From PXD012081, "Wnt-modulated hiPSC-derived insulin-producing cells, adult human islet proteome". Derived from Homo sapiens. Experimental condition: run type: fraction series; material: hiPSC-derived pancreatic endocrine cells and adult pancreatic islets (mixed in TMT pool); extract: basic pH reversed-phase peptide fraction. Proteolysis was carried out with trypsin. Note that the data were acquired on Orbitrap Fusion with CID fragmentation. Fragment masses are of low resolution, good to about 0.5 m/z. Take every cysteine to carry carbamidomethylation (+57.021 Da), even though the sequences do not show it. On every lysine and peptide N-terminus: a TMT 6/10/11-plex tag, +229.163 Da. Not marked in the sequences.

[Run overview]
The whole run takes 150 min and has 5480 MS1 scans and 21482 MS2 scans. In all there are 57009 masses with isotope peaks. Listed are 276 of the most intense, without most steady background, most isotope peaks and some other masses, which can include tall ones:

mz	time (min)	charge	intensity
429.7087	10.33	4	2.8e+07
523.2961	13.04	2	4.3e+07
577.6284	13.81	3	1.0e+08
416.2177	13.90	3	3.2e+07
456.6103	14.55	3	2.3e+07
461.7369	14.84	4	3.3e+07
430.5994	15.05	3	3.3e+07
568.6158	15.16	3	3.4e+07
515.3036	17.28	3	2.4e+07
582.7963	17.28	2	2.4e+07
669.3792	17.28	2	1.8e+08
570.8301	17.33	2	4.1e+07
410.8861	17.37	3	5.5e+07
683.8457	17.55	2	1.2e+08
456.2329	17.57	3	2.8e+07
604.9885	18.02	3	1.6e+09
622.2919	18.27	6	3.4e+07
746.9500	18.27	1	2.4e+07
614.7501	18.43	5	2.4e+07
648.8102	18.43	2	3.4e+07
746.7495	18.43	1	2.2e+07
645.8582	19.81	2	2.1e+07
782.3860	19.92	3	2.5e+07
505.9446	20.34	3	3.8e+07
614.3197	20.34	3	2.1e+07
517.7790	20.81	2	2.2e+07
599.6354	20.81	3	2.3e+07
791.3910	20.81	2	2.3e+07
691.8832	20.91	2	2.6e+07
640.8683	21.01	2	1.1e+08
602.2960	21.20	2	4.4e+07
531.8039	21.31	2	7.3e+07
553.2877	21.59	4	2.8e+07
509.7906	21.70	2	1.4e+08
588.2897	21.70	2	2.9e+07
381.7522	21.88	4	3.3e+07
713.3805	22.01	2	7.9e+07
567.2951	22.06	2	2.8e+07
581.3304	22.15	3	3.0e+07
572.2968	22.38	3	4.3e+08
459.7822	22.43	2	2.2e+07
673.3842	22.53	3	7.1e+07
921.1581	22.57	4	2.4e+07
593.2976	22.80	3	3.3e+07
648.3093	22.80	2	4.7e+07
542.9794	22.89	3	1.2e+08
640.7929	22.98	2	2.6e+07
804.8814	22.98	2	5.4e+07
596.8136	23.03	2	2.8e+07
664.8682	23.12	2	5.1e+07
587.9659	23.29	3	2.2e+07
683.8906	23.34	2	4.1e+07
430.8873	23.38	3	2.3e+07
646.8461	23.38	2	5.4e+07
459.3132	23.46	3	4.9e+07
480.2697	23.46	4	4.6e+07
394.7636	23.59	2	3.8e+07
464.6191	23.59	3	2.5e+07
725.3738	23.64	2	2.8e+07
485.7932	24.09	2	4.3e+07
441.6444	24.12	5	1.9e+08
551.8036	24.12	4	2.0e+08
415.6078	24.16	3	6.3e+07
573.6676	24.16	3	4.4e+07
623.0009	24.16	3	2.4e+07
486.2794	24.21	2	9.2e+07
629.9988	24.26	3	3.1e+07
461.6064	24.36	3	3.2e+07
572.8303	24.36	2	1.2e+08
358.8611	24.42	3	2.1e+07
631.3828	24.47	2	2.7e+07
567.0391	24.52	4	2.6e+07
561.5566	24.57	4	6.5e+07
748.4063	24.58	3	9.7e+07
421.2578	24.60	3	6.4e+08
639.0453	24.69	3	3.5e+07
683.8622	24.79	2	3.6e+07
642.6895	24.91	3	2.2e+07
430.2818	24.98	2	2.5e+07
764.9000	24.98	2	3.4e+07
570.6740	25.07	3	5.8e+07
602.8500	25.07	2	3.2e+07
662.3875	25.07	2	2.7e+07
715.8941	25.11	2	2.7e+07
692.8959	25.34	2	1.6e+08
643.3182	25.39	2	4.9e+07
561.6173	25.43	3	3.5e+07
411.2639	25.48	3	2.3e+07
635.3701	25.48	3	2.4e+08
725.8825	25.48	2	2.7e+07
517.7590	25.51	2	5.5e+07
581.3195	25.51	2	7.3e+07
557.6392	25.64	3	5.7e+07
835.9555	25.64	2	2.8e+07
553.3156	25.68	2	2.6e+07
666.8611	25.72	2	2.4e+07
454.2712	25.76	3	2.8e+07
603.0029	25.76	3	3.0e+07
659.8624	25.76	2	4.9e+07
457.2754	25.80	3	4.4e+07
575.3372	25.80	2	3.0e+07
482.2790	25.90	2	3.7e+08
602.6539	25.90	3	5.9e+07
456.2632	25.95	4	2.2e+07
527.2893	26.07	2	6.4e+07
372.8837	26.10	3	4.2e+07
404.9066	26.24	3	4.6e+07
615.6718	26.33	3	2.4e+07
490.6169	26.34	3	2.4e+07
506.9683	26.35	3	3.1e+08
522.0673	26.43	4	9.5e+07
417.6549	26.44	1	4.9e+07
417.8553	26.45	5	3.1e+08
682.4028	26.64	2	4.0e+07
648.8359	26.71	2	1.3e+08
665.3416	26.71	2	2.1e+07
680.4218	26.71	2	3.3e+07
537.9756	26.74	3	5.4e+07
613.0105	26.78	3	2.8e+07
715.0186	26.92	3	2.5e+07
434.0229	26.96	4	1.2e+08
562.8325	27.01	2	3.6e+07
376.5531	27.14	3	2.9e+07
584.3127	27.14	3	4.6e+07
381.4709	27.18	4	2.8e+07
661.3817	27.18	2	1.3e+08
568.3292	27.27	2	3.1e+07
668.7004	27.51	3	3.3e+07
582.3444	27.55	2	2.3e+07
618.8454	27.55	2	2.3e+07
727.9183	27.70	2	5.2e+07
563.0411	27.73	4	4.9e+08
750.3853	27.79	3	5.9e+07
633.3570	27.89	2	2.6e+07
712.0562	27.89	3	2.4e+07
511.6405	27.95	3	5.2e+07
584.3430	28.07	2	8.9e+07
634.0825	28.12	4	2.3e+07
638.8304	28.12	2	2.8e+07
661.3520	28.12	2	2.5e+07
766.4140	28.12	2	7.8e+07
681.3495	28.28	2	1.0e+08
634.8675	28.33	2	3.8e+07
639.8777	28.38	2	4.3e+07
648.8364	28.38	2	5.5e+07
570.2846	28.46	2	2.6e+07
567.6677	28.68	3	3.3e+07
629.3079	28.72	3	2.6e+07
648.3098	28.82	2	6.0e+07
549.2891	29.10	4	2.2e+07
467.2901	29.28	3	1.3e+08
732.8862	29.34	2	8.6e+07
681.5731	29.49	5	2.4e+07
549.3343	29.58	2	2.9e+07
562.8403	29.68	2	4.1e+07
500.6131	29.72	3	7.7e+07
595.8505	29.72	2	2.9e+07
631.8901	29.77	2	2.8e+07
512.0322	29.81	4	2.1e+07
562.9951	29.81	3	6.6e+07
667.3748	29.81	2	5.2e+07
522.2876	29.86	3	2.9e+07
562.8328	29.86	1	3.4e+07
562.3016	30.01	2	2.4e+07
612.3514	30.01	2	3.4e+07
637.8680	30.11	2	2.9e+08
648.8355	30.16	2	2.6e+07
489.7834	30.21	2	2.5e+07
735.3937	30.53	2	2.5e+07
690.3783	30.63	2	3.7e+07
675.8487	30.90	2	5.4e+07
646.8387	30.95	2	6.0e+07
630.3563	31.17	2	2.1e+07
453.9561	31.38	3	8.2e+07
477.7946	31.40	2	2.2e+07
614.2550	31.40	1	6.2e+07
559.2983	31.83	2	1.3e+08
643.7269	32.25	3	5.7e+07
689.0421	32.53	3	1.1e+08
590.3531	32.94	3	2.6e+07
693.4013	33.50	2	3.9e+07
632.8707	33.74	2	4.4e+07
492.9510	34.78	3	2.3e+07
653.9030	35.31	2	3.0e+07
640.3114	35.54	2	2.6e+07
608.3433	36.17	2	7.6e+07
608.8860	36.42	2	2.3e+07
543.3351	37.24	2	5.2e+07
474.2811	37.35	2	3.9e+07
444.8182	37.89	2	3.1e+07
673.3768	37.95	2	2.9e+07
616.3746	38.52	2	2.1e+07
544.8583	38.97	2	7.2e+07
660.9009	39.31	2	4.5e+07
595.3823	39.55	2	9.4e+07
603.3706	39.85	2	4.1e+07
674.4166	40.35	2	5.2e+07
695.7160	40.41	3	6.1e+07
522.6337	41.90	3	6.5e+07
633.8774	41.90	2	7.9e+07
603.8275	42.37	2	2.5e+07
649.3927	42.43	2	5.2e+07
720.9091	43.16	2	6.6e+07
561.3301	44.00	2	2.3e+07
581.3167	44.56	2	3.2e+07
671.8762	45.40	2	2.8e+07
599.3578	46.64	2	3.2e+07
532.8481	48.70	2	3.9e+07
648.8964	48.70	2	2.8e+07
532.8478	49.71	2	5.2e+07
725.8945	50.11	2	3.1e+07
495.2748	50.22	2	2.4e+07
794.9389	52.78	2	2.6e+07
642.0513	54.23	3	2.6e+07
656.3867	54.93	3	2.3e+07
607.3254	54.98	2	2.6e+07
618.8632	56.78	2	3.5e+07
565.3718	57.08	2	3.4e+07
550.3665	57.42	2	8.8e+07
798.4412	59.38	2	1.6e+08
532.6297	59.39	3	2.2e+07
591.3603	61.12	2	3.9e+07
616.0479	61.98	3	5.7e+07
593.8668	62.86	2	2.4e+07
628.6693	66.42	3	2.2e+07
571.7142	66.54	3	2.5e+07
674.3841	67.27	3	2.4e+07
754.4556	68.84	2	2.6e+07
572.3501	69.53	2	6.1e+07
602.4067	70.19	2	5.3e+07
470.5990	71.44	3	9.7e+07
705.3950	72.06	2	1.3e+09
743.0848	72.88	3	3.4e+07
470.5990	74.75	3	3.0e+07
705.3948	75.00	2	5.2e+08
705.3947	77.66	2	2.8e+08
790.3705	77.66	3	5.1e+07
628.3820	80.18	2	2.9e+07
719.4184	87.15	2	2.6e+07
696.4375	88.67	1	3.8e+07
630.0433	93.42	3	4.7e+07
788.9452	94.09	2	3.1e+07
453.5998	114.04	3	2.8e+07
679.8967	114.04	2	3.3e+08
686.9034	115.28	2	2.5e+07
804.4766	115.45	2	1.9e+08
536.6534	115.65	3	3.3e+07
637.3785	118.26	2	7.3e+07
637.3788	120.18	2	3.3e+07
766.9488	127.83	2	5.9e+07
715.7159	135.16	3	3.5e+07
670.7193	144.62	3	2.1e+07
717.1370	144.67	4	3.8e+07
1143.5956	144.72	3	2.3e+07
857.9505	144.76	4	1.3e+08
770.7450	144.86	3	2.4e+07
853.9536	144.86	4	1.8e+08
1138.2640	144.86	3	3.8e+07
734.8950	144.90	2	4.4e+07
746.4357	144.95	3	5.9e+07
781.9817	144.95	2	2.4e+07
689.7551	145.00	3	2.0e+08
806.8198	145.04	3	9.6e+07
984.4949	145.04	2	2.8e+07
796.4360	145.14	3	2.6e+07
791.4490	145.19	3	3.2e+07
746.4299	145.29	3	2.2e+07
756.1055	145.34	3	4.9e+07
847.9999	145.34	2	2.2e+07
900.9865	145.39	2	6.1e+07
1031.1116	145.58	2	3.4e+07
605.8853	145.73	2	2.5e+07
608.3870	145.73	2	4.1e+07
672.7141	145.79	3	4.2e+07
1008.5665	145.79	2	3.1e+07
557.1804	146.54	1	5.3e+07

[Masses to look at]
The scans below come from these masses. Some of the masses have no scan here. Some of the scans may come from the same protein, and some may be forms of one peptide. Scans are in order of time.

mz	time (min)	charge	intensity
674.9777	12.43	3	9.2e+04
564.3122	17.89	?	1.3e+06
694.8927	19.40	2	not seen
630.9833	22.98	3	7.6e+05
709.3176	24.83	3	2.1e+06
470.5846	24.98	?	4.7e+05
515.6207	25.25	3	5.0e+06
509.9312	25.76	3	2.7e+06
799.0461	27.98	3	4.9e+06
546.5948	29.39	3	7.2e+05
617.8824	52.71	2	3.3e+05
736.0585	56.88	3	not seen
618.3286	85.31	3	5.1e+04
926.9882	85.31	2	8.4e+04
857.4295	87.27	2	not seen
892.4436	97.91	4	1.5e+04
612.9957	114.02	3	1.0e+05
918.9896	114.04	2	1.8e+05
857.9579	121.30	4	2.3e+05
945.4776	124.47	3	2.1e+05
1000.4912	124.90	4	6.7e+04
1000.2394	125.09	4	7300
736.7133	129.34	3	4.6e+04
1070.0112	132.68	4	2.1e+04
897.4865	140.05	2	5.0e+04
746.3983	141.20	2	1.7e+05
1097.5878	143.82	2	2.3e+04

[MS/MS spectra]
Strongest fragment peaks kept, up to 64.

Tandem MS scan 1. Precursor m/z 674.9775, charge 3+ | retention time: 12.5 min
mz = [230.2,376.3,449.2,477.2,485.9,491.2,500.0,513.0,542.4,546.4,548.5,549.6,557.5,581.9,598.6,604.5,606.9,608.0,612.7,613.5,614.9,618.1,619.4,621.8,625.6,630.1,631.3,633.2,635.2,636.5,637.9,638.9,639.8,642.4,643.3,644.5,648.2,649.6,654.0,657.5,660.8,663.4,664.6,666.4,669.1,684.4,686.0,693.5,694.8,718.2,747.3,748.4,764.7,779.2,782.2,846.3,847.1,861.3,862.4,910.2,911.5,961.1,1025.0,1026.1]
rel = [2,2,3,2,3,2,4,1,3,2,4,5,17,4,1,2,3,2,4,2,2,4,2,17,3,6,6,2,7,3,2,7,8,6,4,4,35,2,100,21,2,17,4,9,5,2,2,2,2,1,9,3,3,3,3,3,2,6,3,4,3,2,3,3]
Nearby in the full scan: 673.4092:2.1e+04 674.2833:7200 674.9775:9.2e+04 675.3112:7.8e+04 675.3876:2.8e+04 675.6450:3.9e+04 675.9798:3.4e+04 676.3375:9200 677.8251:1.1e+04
Assignments:
y3: 449.2
b8++: 557.5
b9++: 621.8
y5: 635.2
b5: 747.3
b5 iso1: 748.4
y6: 782.2
b6: 861.3
b6 iso1: 862.4
y7: 910.2
Peptide call: TSSLENHDQM[Oxidation]SVNCR
Est. probability: 99%

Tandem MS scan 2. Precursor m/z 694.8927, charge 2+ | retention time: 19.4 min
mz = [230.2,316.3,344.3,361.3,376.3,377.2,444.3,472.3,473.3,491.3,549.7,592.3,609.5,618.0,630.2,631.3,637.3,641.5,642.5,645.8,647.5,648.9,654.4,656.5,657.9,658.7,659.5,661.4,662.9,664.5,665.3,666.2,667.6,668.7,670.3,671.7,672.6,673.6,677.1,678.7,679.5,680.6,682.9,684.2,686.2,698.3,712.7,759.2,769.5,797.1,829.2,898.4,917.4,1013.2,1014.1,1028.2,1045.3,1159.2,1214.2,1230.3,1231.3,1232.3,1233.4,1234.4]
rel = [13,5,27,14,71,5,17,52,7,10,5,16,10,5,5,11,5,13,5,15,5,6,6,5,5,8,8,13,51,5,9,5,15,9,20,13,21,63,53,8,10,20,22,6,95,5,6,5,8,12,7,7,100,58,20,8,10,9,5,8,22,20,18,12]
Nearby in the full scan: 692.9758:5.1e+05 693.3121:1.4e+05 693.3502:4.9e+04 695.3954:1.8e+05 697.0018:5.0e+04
Assignments:
a1: 316.3
b1: 344.3
y1: 376.3
y1 iso1: 377.2
a2: 444.3
b2: 472.3
y2: 491.3
y3: 592.3
prec-H2O++: 686.2
b4: 698.3
a5: 769.5
b6: 898.4
y6: 917.4
y7: 1045.3
Peptide call: NQPEVTDK
Est. probability: 99%

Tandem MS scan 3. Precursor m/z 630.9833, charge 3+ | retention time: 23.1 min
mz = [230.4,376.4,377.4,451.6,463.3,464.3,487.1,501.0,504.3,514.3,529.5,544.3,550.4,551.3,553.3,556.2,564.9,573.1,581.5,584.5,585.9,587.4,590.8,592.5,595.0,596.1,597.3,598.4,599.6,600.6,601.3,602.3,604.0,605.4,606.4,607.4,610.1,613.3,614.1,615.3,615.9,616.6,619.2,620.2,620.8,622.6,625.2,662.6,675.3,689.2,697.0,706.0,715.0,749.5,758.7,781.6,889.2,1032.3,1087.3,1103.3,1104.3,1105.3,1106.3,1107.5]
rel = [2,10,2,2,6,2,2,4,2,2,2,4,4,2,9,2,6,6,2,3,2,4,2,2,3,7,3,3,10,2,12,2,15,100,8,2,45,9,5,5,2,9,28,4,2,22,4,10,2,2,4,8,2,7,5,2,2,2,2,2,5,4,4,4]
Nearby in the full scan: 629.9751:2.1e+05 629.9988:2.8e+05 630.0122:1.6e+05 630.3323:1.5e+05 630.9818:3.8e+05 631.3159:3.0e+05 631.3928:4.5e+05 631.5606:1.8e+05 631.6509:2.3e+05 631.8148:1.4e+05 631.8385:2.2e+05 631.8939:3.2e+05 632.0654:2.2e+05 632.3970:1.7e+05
Assignments:
y1: 376.4
y1 iso1: 377.4
y2: 463.3
y2 iso1: 464.3
y3: 550.4
y3 iso1: 551.3
b8++: 584.5
b10-H2O++: 662.6
b11-H2O++: 706.0
b11++: 715.0
Peptide call: QIESSDYDSSSSK
Est. probability: 90%

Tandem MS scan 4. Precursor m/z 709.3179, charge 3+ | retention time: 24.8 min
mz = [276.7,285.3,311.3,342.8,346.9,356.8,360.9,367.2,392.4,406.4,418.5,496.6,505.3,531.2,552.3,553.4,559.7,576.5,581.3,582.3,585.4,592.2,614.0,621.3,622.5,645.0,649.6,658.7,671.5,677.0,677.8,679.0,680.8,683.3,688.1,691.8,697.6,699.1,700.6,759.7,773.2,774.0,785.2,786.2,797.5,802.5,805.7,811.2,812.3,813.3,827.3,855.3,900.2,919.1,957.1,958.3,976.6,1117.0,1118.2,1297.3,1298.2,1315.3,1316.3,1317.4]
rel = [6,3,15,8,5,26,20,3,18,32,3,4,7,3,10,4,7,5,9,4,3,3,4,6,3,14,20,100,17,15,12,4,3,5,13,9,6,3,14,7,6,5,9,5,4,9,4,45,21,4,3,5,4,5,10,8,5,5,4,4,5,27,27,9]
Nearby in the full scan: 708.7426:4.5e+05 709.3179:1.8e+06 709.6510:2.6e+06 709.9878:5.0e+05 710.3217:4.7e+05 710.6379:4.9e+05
Assignments:
b3++: 276.7
b4++: 356.8
b1: 367.2
b5++: 406.4
b7++: 505.3
b3: 552.3
b3 iso1: 553.4
y4: 581.3
y4 iso1: 582.3
b8++: 585.4
y11++: 658.7
b10++: 671.5
b12++: 773.2
y6: 785.2
y6 iso1: 786.2
b5: 811.2
b5 iso1: 812.3
y7: 900.2
y8: 957.1
b15++: 976.6
y11: 1315.3
y11 iso1: 1316.3
Peptide call: HGQCVPTCGDGFYQDR
Est. probability: 99%

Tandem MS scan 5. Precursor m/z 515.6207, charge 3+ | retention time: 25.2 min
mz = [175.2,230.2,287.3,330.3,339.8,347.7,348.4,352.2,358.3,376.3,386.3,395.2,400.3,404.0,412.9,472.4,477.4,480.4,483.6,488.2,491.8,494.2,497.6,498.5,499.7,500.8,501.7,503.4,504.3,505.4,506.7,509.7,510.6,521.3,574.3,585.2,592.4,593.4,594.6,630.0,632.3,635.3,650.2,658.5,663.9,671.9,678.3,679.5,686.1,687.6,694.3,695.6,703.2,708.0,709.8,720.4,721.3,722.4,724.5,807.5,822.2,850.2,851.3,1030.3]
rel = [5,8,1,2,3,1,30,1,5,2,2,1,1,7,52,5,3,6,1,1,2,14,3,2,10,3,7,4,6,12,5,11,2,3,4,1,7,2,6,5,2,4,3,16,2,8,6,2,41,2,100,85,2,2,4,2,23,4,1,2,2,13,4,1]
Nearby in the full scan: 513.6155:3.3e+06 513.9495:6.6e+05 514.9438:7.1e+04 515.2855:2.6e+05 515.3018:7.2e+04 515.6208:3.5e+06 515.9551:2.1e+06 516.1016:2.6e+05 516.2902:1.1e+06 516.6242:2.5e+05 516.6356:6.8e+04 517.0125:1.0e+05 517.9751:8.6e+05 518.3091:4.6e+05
Assignments:
y1: 175.2
y3++: 348.4
b2: 358.3
y4++: 412.9
b3: 505.4
prec-H2O+++: 509.7
b4: 592.4
b4 iso1: 593.4
y8++: 630.0
b8++: 686.1
y3: 695.6
b5: 721.3
b5 iso1: 722.4
y4-NH3: 807.5
Peptide call: GAFSEEYKR
Est. probability: 99%

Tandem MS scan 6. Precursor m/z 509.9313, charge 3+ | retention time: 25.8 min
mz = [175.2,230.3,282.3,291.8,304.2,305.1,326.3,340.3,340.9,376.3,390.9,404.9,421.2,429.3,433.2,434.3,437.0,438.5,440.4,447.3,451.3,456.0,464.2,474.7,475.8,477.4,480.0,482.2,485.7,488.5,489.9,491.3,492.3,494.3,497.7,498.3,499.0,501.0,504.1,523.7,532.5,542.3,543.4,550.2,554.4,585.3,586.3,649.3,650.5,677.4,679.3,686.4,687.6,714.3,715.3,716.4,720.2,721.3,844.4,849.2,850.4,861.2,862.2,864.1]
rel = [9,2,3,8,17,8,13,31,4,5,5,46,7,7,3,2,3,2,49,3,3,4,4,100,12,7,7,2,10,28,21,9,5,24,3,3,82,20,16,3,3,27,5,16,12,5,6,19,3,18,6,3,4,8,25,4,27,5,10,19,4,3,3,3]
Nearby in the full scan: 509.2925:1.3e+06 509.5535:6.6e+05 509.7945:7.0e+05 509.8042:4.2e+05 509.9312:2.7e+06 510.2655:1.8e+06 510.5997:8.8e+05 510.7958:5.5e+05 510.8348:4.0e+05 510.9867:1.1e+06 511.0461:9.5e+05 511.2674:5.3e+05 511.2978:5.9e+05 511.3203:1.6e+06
Assignments:
y1: 175.2
b4++: 340.3
b5++: 404.9
y3: 421.2
b2: 429.3
b6++: 440.4
b7++: 489.9
prec-H2O+++: 504.1
b3: 542.3
b3 iso1: 543.4
y4: 550.2
b8++: 554.4
y5: 649.3
b10++: 677.4
b4: 679.3
y6: 720.2
y6 iso1: 721.3
y7: 849.2
y7 iso1: 850.4
Peptide call: QALHEAVEMDR
Est. probability: 99%

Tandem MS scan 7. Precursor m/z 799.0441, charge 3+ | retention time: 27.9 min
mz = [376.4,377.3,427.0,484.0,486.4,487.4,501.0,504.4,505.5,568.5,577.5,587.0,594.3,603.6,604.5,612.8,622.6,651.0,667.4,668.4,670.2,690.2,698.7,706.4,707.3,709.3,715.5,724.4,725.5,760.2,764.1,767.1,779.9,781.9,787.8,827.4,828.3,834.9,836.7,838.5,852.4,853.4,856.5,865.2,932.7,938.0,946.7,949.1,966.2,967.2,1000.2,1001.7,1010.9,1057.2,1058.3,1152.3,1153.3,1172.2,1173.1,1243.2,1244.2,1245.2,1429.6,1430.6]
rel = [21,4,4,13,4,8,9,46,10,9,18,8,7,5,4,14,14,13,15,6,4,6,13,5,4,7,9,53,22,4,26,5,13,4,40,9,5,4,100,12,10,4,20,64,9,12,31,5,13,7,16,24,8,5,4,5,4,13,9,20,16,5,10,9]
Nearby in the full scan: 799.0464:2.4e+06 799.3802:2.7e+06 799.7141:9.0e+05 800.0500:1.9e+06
Assignments:
y1: 376.4
y1 iso1: 377.3
y2: 504.4
y2 iso1: 505.5
b8++: 587.0
b3: 594.3
y9++: 612.8
b9++: 622.6
b10++: 651.0
y3: 667.4
y3 iso1: 668.4
y11++: 698.7
b4: 709.3
b11++: 715.5
y4: 724.4
y4 iso1: 725.5
y12++: 779.9
b13-H2O++: 827.4
y13-H2O++: 834.9
b13++: 836.7
y5: 852.4
y5 iso1: 853.4
b14++: 865.2
b15++: 946.7
y6: 966.2
y6 iso1: 967.2
b6: 1000.2
b7: 1057.2
b7 iso1: 1058.3
y8: 1152.3
y8 iso1: 1153.3
b9: 1243.2
b9 iso1: 1244.2
b11: 1429.6
b11 iso1: 1430.6
Peptide call: SNYDQYGDAGENQGYQK
Est. probability: 99%

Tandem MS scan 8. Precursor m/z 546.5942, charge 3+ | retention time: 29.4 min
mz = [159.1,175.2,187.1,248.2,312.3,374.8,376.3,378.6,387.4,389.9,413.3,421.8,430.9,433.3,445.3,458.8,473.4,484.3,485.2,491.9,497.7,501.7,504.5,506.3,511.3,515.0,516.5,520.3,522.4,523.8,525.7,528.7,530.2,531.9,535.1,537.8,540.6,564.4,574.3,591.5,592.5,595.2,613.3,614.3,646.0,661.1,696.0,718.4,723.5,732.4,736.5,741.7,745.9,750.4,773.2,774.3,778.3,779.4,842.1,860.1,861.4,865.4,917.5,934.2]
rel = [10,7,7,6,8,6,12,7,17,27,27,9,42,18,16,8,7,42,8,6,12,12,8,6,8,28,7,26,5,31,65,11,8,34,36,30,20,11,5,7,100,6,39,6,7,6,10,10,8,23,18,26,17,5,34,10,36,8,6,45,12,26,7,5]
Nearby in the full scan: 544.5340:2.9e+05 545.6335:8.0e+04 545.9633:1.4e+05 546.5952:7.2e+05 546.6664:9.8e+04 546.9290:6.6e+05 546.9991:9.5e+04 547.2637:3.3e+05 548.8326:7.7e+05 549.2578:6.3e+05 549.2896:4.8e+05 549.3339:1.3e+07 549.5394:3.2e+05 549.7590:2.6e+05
Assignments:
W immonium: 159.1
y1: 175.2
y2: 312.3
y6++: 387.4
b5++: 389.9
y3: 413.3
y7-H2O++: 421.8
y7++: 430.9
b6++: 433.3
b3: 445.3
y4: 484.3
y4 iso1: 485.2
y8++: 523.8
prec-H2O+++: 540.6
a4: 564.4
b4-H2O: 574.3
b4: 592.5
y5-H2O: 595.2
y5: 613.3
y5 iso1: 614.3
b11++: 732.4
y6: 773.2
y6 iso1: 774.3
b5: 778.3
b5 iso1: 779.4
y7: 860.1
b6: 865.4
Peptide call: GGTFWSCEATHR
Est. probability: 99%

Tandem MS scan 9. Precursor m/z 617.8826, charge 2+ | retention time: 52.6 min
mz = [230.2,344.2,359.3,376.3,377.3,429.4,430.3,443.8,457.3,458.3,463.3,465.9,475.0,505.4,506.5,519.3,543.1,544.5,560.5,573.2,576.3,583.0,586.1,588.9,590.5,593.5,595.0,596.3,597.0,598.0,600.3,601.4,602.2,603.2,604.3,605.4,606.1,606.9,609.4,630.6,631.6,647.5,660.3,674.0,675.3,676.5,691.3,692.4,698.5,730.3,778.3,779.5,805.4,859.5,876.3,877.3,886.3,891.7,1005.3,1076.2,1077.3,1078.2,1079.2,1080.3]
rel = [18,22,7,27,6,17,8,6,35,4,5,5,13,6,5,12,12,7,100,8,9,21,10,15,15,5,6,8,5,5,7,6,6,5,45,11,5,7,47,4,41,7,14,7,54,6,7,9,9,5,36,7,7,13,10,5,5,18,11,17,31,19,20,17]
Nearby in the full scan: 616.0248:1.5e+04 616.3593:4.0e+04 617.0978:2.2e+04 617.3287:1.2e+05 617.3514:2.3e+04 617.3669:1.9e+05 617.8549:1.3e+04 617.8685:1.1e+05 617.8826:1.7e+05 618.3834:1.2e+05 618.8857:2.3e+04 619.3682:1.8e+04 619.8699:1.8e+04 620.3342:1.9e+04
Assignments:
b1: 344.2
y1-NH3: 359.3
y1: 376.3
y1 iso1: 377.3
a2: 429.4
b2: 457.3
b2 iso1: 458.3
y2: 463.3
y3: 560.5
a3: 576.3
b3: 604.3
b3 iso1: 605.4
y4: 631.6
a4: 647.5
b4: 675.3
b4 iso1: 676.5
y5: 778.3
y5 iso1: 779.5
b6: 859.5
y6: 891.7
Peptide call: NLFAPSK
Est. probability: 99%

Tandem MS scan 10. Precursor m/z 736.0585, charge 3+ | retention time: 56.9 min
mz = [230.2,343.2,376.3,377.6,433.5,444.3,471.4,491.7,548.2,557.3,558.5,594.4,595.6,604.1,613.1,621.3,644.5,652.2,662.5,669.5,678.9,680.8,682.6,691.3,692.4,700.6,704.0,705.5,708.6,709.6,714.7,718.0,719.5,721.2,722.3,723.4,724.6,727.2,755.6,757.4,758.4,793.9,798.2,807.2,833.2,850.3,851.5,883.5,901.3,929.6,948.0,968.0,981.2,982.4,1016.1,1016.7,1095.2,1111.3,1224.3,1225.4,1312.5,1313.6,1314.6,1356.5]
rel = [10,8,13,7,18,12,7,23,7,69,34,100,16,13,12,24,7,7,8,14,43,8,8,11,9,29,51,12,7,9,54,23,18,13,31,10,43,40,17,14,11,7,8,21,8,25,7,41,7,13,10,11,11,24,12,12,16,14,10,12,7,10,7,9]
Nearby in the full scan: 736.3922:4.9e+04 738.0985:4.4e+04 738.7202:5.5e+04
Assignments:
b2: 444.3
y8++ or b7++: 491.7
y9++: 548.2
b3: 557.3
b3 iso1: 558.5
y5: 594.4
y10++ or b9++: 613.1
y11++: 662.5
b10++: 678.9
y6: 722.3
y6 iso1: 723.4
b5: 755.6
b12++: 807.2
y7-NH3: 833.2
y7: 850.3
b6: 883.5
y16-H2O++: 929.6
b15++: 948.0
y8: 981.2
b7: 982.4
b16++: 1016.7
y10: 1224.3
b10: 1356.5
Peptide call: TILPTQVENMQQPNAHR
Est. probability: 99%

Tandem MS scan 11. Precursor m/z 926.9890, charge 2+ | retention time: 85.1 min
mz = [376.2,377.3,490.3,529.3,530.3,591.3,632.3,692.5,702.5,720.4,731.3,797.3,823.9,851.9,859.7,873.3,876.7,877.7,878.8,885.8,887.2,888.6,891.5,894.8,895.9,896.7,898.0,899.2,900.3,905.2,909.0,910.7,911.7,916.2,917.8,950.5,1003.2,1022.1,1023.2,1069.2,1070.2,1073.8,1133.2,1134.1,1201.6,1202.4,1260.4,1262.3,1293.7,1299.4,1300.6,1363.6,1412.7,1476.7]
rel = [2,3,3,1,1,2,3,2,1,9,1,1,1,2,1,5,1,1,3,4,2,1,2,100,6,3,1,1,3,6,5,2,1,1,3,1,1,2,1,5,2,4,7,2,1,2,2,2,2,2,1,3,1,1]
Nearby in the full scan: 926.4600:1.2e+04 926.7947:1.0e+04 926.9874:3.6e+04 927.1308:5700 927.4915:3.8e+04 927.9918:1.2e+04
Assignments:
b1: 377.3
b2: 490.3
b3: 591.3
b4: 720.4
b10: 1260.4
y13: 1363.6
Peptide call: FITEPVSGAEM[Oxidation]GTLR
Est. probability: 90%

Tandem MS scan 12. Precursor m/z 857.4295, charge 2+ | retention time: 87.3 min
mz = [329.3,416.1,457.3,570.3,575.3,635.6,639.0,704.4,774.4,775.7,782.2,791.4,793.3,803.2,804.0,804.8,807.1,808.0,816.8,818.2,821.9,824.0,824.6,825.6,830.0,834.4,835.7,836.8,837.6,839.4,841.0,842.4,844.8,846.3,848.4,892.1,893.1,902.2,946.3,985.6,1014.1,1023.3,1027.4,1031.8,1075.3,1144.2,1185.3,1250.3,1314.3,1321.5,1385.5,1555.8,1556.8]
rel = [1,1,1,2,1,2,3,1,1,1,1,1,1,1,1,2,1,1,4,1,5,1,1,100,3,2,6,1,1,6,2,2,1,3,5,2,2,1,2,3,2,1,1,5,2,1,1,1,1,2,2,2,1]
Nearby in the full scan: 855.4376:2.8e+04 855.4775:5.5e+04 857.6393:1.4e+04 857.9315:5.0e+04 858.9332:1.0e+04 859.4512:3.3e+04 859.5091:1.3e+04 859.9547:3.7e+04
Assignments:
y5: 639.0
prec-H2O++: 848.4
b7: 946.3
b8: 1075.3
Peptide call: VAGLSCEEM[Oxidation]GFLR
Est. probability: 90%

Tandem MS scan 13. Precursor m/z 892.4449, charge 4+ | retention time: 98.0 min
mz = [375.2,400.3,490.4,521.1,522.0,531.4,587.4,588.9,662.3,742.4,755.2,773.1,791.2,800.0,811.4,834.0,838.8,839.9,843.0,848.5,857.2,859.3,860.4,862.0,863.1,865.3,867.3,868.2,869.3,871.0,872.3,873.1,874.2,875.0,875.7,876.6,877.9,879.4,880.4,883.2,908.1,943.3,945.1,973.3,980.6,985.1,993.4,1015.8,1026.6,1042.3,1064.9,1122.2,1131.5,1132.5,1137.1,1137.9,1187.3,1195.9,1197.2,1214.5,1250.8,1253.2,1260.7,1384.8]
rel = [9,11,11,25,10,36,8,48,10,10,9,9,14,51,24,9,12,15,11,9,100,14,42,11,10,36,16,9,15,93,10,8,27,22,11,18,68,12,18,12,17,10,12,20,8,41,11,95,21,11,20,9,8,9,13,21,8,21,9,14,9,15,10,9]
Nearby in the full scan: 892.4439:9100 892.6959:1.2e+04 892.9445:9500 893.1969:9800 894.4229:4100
Assignments:
y3: 375.2
b3++: 400.3
y4: 490.4
b5++: 531.4
b1: 587.4
b6++: 588.9
b7++: 662.3
b8++: 742.4
b9++: 800.0
y16++: 985.1
b13++: 993.4
y17++: 1042.3
y19++: 1195.9
y22++: 1384.8
Peptide call: KLVFDDFCDSSNVSNKDSSEDDISR
Est. probability: 99%

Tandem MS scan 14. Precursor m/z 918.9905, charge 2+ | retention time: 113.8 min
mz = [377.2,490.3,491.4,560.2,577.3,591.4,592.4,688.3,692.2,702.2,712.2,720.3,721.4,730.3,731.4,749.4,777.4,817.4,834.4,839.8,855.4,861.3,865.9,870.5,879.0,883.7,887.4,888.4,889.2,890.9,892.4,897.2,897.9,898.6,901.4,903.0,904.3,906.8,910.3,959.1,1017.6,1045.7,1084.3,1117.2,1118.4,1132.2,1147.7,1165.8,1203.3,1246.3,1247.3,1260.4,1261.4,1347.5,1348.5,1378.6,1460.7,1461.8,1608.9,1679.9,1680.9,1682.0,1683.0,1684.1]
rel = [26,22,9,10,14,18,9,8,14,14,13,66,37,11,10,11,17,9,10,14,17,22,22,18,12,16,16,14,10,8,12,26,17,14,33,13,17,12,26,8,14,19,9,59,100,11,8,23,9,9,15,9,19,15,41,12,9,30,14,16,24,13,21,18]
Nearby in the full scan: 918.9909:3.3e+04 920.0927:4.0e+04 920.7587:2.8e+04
Compared with scan 11, this peptide measures about 16.00 Da lighter. Recurring here: that scan's b1, b2, b3 and b4. Moved by the same mass: that scan's y13 to 1347.5.
Assignments:
b1: 377.2
b2: 490.3
b2 iso1: 491.4
y5: 577.3
b3: 591.4
b3 iso1: 592.4
y6-H2O: 688.3
b4: 720.3
b4 iso1: 721.4
y7: 777.4
b5: 817.4
y8: 834.4
y13: 1347.5
y14: 1460.7
Peptide call: FITEPVSGAEMGTLR
Est. probability: 99%

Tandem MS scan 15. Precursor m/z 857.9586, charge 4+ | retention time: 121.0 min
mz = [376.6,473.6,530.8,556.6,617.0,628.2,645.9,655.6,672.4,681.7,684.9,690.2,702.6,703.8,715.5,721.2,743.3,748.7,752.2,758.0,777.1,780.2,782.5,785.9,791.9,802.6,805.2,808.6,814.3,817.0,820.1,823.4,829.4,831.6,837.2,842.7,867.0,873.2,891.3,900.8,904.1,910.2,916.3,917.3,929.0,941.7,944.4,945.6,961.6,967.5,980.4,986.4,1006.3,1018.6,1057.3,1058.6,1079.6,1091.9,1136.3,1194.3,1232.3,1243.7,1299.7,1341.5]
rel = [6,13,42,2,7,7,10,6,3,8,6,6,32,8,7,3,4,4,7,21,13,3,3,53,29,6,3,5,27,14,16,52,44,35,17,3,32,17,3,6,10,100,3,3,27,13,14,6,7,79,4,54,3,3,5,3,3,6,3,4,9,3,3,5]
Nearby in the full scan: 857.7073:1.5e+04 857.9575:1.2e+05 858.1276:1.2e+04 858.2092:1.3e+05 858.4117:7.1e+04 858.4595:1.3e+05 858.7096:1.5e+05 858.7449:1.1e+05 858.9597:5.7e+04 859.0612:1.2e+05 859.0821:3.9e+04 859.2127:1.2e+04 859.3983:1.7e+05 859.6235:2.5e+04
Assignments:
y2: 473.6
b13+++: 681.7
y5: 702.6
b15+++: 758.0
b16+++: 791.9
b17+++: 829.4
y6: 831.6
b18+++: 867.0
b11++: 873.2
b19+++: 910.2
b20+++: 929.0
b12++: 941.7
b21+++: 967.5
b22+++: 986.4
b15++: 1136.3
b18++: 1299.7
Peptide call: SLATWENENKIHCTQTLLEGDGPK
Est. probability: 99%

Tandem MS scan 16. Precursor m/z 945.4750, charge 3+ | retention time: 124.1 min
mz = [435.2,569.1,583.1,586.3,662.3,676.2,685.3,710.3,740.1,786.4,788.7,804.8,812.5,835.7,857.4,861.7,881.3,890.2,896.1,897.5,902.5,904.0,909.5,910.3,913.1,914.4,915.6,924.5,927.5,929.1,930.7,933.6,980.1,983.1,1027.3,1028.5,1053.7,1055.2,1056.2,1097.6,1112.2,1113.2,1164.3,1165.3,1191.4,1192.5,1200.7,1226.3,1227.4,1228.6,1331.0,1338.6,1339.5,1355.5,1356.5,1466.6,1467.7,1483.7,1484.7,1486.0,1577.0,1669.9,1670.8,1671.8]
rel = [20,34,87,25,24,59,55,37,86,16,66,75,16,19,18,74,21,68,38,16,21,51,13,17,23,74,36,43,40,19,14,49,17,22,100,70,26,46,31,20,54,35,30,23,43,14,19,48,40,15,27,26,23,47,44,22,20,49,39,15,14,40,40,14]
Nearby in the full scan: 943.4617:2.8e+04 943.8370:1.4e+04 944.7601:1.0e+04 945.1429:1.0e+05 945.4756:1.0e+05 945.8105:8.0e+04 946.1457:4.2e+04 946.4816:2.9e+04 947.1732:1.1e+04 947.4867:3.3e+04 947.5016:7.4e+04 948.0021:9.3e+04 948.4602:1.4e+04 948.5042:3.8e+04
Assignments:
y3: 435.2
b3: 586.3
b4: 685.3
y6: 710.3
b5: 786.4
b11++: 804.8
y14++: 835.7
y7: 857.4
b12++: 861.7
b13-H2O++: 881.3
b13++: 890.2
y15++: 904.0
b6: 914.4
b7: 1027.3
b7 iso1: 1028.5
y9: 1055.2
y9 iso1: 1056.2
b17-H2O++: 1097.6
y10: 1112.2
y10 iso1: 1113.2
b8: 1164.3
b8 iso1: 1165.3
b19++: 1200.7
b21++: 1331.0
Peptide call: DQLVTQLHWQEN[Deamidated]GPTFSSTPYR
Est. probability: 60%
Other contenders: DQLVTQLHWQENGPTFSSTPYR at M+1, probability 20%; DQLVTQ[Deamidated]LHWQENGPTFSSTPYR, probability 5%; something unlisted, probability 15%

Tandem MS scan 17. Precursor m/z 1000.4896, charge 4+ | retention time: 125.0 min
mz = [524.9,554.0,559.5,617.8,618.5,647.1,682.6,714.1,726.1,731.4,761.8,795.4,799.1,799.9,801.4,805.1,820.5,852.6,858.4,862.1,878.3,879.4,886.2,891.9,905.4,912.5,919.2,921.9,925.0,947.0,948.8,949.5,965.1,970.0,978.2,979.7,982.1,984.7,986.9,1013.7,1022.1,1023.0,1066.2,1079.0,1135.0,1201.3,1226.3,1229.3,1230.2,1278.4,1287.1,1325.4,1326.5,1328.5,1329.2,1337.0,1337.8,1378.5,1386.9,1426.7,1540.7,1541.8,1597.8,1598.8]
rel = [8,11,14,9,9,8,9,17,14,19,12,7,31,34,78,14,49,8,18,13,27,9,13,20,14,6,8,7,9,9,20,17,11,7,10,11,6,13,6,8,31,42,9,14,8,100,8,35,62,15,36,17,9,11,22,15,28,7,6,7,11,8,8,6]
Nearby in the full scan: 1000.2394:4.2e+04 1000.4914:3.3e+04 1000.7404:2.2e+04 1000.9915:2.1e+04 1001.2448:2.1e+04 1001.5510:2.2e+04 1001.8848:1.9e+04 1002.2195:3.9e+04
Assignments:
y6++: 554.0
y8++: 647.1
y10++: 726.1
b5: 731.4
y19+++: 801.4
y12++: 805.1
y3: 820.5
y21+++: 858.4
y13++: 862.1
b6: 878.3
b6 iso1: 879.4
y22+++: 891.9
y14++: 905.4
y23+++: 925.0
b16++ or y24+++: 978.2
y16++: 1023.0
y17++: 1079.0
y19++: 1201.3
b9: 1226.3
y20++: 1229.3
y21++: 1287.1
b10: 1325.4
b10 iso1: 1326.5
y22++: 1337.0
y23++: 1386.9
b11: 1426.7
b12: 1540.7
b12 iso1: 1541.8
b13: 1597.8
b13 iso1: 1598.8
Peptide call: GSDELFSTCVTNGPFIM[Oxidation]SSNSASAAN[Deamidated]GNDSKK at M+1
Est. probability: 80%
Other contenders: GSDELFSTCVTNGPFIM[Oxidation]SSNSASAANGN[Deamidated]DSKK at M+1, probability 10%

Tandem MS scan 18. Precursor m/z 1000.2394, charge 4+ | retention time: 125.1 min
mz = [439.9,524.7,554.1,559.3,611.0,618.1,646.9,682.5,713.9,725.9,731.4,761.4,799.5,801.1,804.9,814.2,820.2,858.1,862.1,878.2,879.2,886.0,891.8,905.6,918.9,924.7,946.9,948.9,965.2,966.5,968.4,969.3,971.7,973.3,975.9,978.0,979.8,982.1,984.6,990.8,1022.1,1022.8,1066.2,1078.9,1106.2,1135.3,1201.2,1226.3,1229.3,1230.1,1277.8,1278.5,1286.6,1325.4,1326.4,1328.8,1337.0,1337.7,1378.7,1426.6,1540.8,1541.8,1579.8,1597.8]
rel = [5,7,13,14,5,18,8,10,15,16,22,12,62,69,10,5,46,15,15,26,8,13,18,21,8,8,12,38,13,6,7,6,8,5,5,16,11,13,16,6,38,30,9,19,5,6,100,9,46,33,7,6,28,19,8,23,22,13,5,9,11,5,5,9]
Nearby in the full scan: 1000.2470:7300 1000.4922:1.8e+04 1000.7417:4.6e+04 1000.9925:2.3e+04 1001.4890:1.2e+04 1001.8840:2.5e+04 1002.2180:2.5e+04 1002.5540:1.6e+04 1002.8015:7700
Assignments:
y7++: 611.0
b4: 618.1
y8++: 646.9
y10++: 725.9
b5: 731.4
y11++: 761.4
b13++: 799.5
y19+++: 801.1
y12++: 804.9
y3 or y20+++: 820.2
y21+++: 858.1
b6: 878.2
b6 iso1: 879.2
y22+++: 891.8
y23+++: 924.7
y15++: 948.9
b7: 965.2
b16++ or y24+++: 978.0
y16++: 1022.1
b8: 1066.2
y17++: 1078.9
y19++: 1201.2
b9: 1226.3
y20++: 1229.3
y21++: 1286.6
b10: 1325.4
b10 iso1: 1326.4
y22++: 1337.0
b11: 1426.6
b12: 1540.8
b12 iso1: 1541.8
b13: 1597.8
Peptide call: GSDELFSTCVTNGPFIM[Oxidation]SSNSASAAN[Deamidated]GNDSKK
Est. probability: 90%

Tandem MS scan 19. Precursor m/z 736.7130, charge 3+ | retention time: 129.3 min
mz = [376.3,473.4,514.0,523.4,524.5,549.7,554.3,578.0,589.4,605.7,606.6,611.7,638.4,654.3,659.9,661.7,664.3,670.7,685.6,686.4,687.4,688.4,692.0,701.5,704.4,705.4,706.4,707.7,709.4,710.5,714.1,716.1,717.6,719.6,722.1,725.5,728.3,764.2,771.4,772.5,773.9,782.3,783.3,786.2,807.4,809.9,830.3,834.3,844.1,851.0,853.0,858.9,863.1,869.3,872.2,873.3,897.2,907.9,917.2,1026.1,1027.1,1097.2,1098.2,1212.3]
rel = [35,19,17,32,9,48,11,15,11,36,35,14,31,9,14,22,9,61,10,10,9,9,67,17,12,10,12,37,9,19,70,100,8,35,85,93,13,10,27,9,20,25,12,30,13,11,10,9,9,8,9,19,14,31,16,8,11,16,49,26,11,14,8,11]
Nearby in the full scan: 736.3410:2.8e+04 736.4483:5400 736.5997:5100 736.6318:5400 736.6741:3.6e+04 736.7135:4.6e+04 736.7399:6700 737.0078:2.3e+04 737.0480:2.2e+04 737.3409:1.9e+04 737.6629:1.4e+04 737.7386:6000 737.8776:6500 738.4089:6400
Assignments:
y1: 376.3
b8++: 514.0
y2: 523.4
y2 iso1: 524.5
b9++: 549.7
b10++: 605.7
y3: 638.4
b11++: 670.7
b12++: 714.1
y4: 725.5
y5: 782.3
y5 iso1: 783.3
b14++: 786.2
y6: 869.3
b16++: 917.2
Peptide call: SAMGSSLYALESGSDFK
Est. probability: 99%

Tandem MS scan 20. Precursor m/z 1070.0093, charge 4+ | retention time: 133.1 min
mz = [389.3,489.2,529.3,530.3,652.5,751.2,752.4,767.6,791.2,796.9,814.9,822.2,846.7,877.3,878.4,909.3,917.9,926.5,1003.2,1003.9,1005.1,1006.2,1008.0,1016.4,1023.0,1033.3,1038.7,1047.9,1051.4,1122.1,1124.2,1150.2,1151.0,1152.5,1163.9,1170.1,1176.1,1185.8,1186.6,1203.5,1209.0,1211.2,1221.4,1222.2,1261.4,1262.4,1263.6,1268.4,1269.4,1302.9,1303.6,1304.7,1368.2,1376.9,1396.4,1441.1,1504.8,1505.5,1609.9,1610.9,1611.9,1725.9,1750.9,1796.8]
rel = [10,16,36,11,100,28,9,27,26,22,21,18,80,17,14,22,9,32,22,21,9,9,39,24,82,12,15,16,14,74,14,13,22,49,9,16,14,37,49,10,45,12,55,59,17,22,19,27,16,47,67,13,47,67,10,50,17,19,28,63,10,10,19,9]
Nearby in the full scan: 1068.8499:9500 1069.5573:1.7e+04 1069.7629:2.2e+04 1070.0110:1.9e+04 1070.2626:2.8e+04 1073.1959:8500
Assignments:
y4: 489.2
b7++ or y5: 652.5
y6: 751.2
y6 iso1: 752.4
b9++: 796.9
y7: 822.2
b10++: 846.7
y8: 909.3
y16++: 917.9
b11++: 926.5
b12++: 1008.0
b14++: 1122.1
y10: 1124.2
b16++: 1185.8
y11: 1211.2
b17++: 1221.4
y12: 1268.4
y12 iso1: 1269.4
b18++: 1302.9
b19++: 1376.9
y13: 1396.4
b20++: 1441.1
b21++: 1504.8
Peptide call: VKTEEMQCQVCYDLGAAYFQQGSTNSAVYENAR at M+1
Est. probability: 95%

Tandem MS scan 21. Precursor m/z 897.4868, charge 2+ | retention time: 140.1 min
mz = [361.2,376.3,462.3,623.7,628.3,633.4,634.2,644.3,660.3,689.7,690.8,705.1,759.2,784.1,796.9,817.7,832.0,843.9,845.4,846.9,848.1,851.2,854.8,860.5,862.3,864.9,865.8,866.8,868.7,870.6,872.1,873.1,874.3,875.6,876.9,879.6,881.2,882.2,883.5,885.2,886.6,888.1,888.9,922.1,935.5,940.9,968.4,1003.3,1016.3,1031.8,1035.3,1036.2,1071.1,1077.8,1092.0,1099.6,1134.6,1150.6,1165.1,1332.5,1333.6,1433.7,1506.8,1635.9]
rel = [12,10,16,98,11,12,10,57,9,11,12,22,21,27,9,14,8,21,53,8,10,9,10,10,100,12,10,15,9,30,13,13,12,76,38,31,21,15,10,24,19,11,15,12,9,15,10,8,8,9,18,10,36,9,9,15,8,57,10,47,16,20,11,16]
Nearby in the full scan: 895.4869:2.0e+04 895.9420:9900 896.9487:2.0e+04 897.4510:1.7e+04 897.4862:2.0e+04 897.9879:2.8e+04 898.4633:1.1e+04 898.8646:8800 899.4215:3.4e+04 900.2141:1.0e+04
Assignments:
b1: 361.2
b2: 462.3
y5: 644.3
b4: 660.3
b5 or y6: 759.2
prec-H2O++: 888.1
y7: 922.1
y8 or b7: 1035.3
y9: 1134.6
b8: 1150.6
y11: 1332.5
y11 iso1: 1333.6
y12: 1433.7
Peptide call: MTPTVLYDVQELR
Est. probability: 99%

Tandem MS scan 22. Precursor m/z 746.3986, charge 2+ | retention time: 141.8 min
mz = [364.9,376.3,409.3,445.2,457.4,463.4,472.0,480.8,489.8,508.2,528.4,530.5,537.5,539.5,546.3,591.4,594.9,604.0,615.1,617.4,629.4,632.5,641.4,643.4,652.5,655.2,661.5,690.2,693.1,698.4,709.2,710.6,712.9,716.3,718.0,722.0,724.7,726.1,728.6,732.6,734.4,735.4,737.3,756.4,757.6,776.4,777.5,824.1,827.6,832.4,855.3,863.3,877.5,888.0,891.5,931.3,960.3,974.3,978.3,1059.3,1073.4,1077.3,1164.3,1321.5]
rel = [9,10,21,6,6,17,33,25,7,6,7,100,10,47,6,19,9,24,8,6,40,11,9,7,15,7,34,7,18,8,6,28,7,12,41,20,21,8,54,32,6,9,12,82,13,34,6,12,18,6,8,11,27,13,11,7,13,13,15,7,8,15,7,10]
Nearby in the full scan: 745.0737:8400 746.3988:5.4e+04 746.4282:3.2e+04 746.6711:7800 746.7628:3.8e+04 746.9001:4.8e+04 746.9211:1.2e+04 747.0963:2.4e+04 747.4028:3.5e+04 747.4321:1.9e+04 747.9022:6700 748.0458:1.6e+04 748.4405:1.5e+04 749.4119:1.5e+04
Assignments: none made
Peptide call: unknown

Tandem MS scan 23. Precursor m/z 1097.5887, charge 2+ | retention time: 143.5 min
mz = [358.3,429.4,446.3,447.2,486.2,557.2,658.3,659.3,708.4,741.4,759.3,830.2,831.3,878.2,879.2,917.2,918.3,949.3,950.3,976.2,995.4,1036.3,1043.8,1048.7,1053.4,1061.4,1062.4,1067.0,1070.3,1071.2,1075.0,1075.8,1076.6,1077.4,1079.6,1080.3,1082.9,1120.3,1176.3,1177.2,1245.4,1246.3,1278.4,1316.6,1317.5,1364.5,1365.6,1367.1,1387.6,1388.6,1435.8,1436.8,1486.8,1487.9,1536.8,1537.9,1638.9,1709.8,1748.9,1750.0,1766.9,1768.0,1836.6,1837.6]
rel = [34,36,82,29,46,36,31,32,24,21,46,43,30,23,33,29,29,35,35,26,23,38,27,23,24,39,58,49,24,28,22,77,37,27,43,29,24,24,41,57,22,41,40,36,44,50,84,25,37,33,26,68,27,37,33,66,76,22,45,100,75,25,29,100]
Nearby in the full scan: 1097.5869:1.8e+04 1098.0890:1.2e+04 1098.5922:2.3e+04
Assignments:
b1: 358.3
b2: 429.4
y4: 446.3
y4 iso1: 447.2
b3: 486.2
b4: 557.2
b5: 658.3
y6: 708.4
b6-H2O: 741.4
b6: 759.3
b7: 830.2
y8: 878.2
b8: 917.2
y9: 949.3
y10: 1062.4
y12: 1176.3
b12: 1245.4
b13: 1316.6
y14: 1364.5
b14: 1387.6
b14 iso1: 1388.6
y15: 1435.8
b15: 1486.8
y16: 1536.8
b17: 1748.9
y20: 1836.6
Peptide call: QAGATTASTGGLAAVFDTVAR
Est. probability: 99%

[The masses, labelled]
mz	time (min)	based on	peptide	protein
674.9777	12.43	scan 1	TSSLENHDQM[Oxidation]SVNCR	DICER1
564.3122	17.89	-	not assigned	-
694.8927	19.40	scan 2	NQPEVTDK	FRAS1 (or a close relative)
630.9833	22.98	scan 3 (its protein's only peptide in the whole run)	QIESSDYDSSSSK	ING4 (rests on one peptide)
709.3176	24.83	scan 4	HGQCVPTCGDGFYQDR	FRAS1 (or a close relative)
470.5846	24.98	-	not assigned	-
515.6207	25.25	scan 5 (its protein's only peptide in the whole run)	GAFSEEYKR	CNP (rests on one peptide)
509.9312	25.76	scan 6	QALHEAVEMDR	ALPL
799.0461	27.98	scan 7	SNYDQYGDAGENQGYQK	DNAJC16
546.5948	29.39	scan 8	GGTFWSCEATHR	PIGQ
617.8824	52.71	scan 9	NLFAPSK	LPIN2
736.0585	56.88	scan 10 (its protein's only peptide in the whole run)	TILPTQVENMQQPNAHR	ASTE1 (rests on one peptide)
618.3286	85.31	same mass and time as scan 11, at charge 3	FITEPVSGAEM[Oxidation]GTLR	CGN
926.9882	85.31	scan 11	FITEPVSGAEM[Oxidation]GTLR	CGN
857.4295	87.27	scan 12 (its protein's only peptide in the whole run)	VAGLSCEEM[Oxidation]GFLR	HPN (rests on one peptide)
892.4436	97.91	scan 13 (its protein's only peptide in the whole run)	KLVFDDFCDSSNVSNKDSSEDDISR	OBI1 (rests on one peptide)
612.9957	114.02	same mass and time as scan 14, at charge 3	FITEPVSGAEMGTLR	CGN
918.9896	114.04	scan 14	FITEPVSGAEMGTLR	CGN
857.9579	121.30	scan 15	SLATWENENKIHCTQTLLEGDGPK	CRABP1
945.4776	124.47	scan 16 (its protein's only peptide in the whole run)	DQLVTQLHWQEN[Deamidated]GPTFSSTPYR (modification uncertain)	PREB (rests on one peptide)
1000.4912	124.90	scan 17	GSDELFSTCVTNGPFIM[Oxidation]SSNSASAAN[Deamidated]GNDSKK at M+1 (uncertain)	PTBP1
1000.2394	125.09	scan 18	GSDELFSTCVTNGPFIM[Oxidation]SSNSASAAN[Deamidated]GNDSKK	PTBP1
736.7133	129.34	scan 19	SAMGSSLYALESGSDFK	FRAS1
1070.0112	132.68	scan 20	VKTEEMQCQVCYDLGAAYFQQGSTNSAVYENAR at M+1	INTS8
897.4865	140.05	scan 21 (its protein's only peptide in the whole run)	MTPTVLYDVQELR	ANXA4 (rests on one peptide)
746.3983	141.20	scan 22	not assigned	-
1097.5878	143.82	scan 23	QAGATTASTGGLAAVFDTVAR	PIGQ

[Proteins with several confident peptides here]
- Scans 2, 4 and 19: 3 peptides of Isoform 2 of Extracellular matrix organizing protein FRAS1 (FRAS1, Q86XX4-2). These scans cover residues 492-507, 2716-2732 and 3769-3776 of its 4012 residues. 2 of the peptides could also come from a close relative.
- Scans 8 and 23: 2 peptides of Phosphatidylinositol N-acetylglucosaminyltransferase subunit Q (PIGQ, Q9BRB3). These scans cover residues 101-112 and 151-171 of its 760 residues.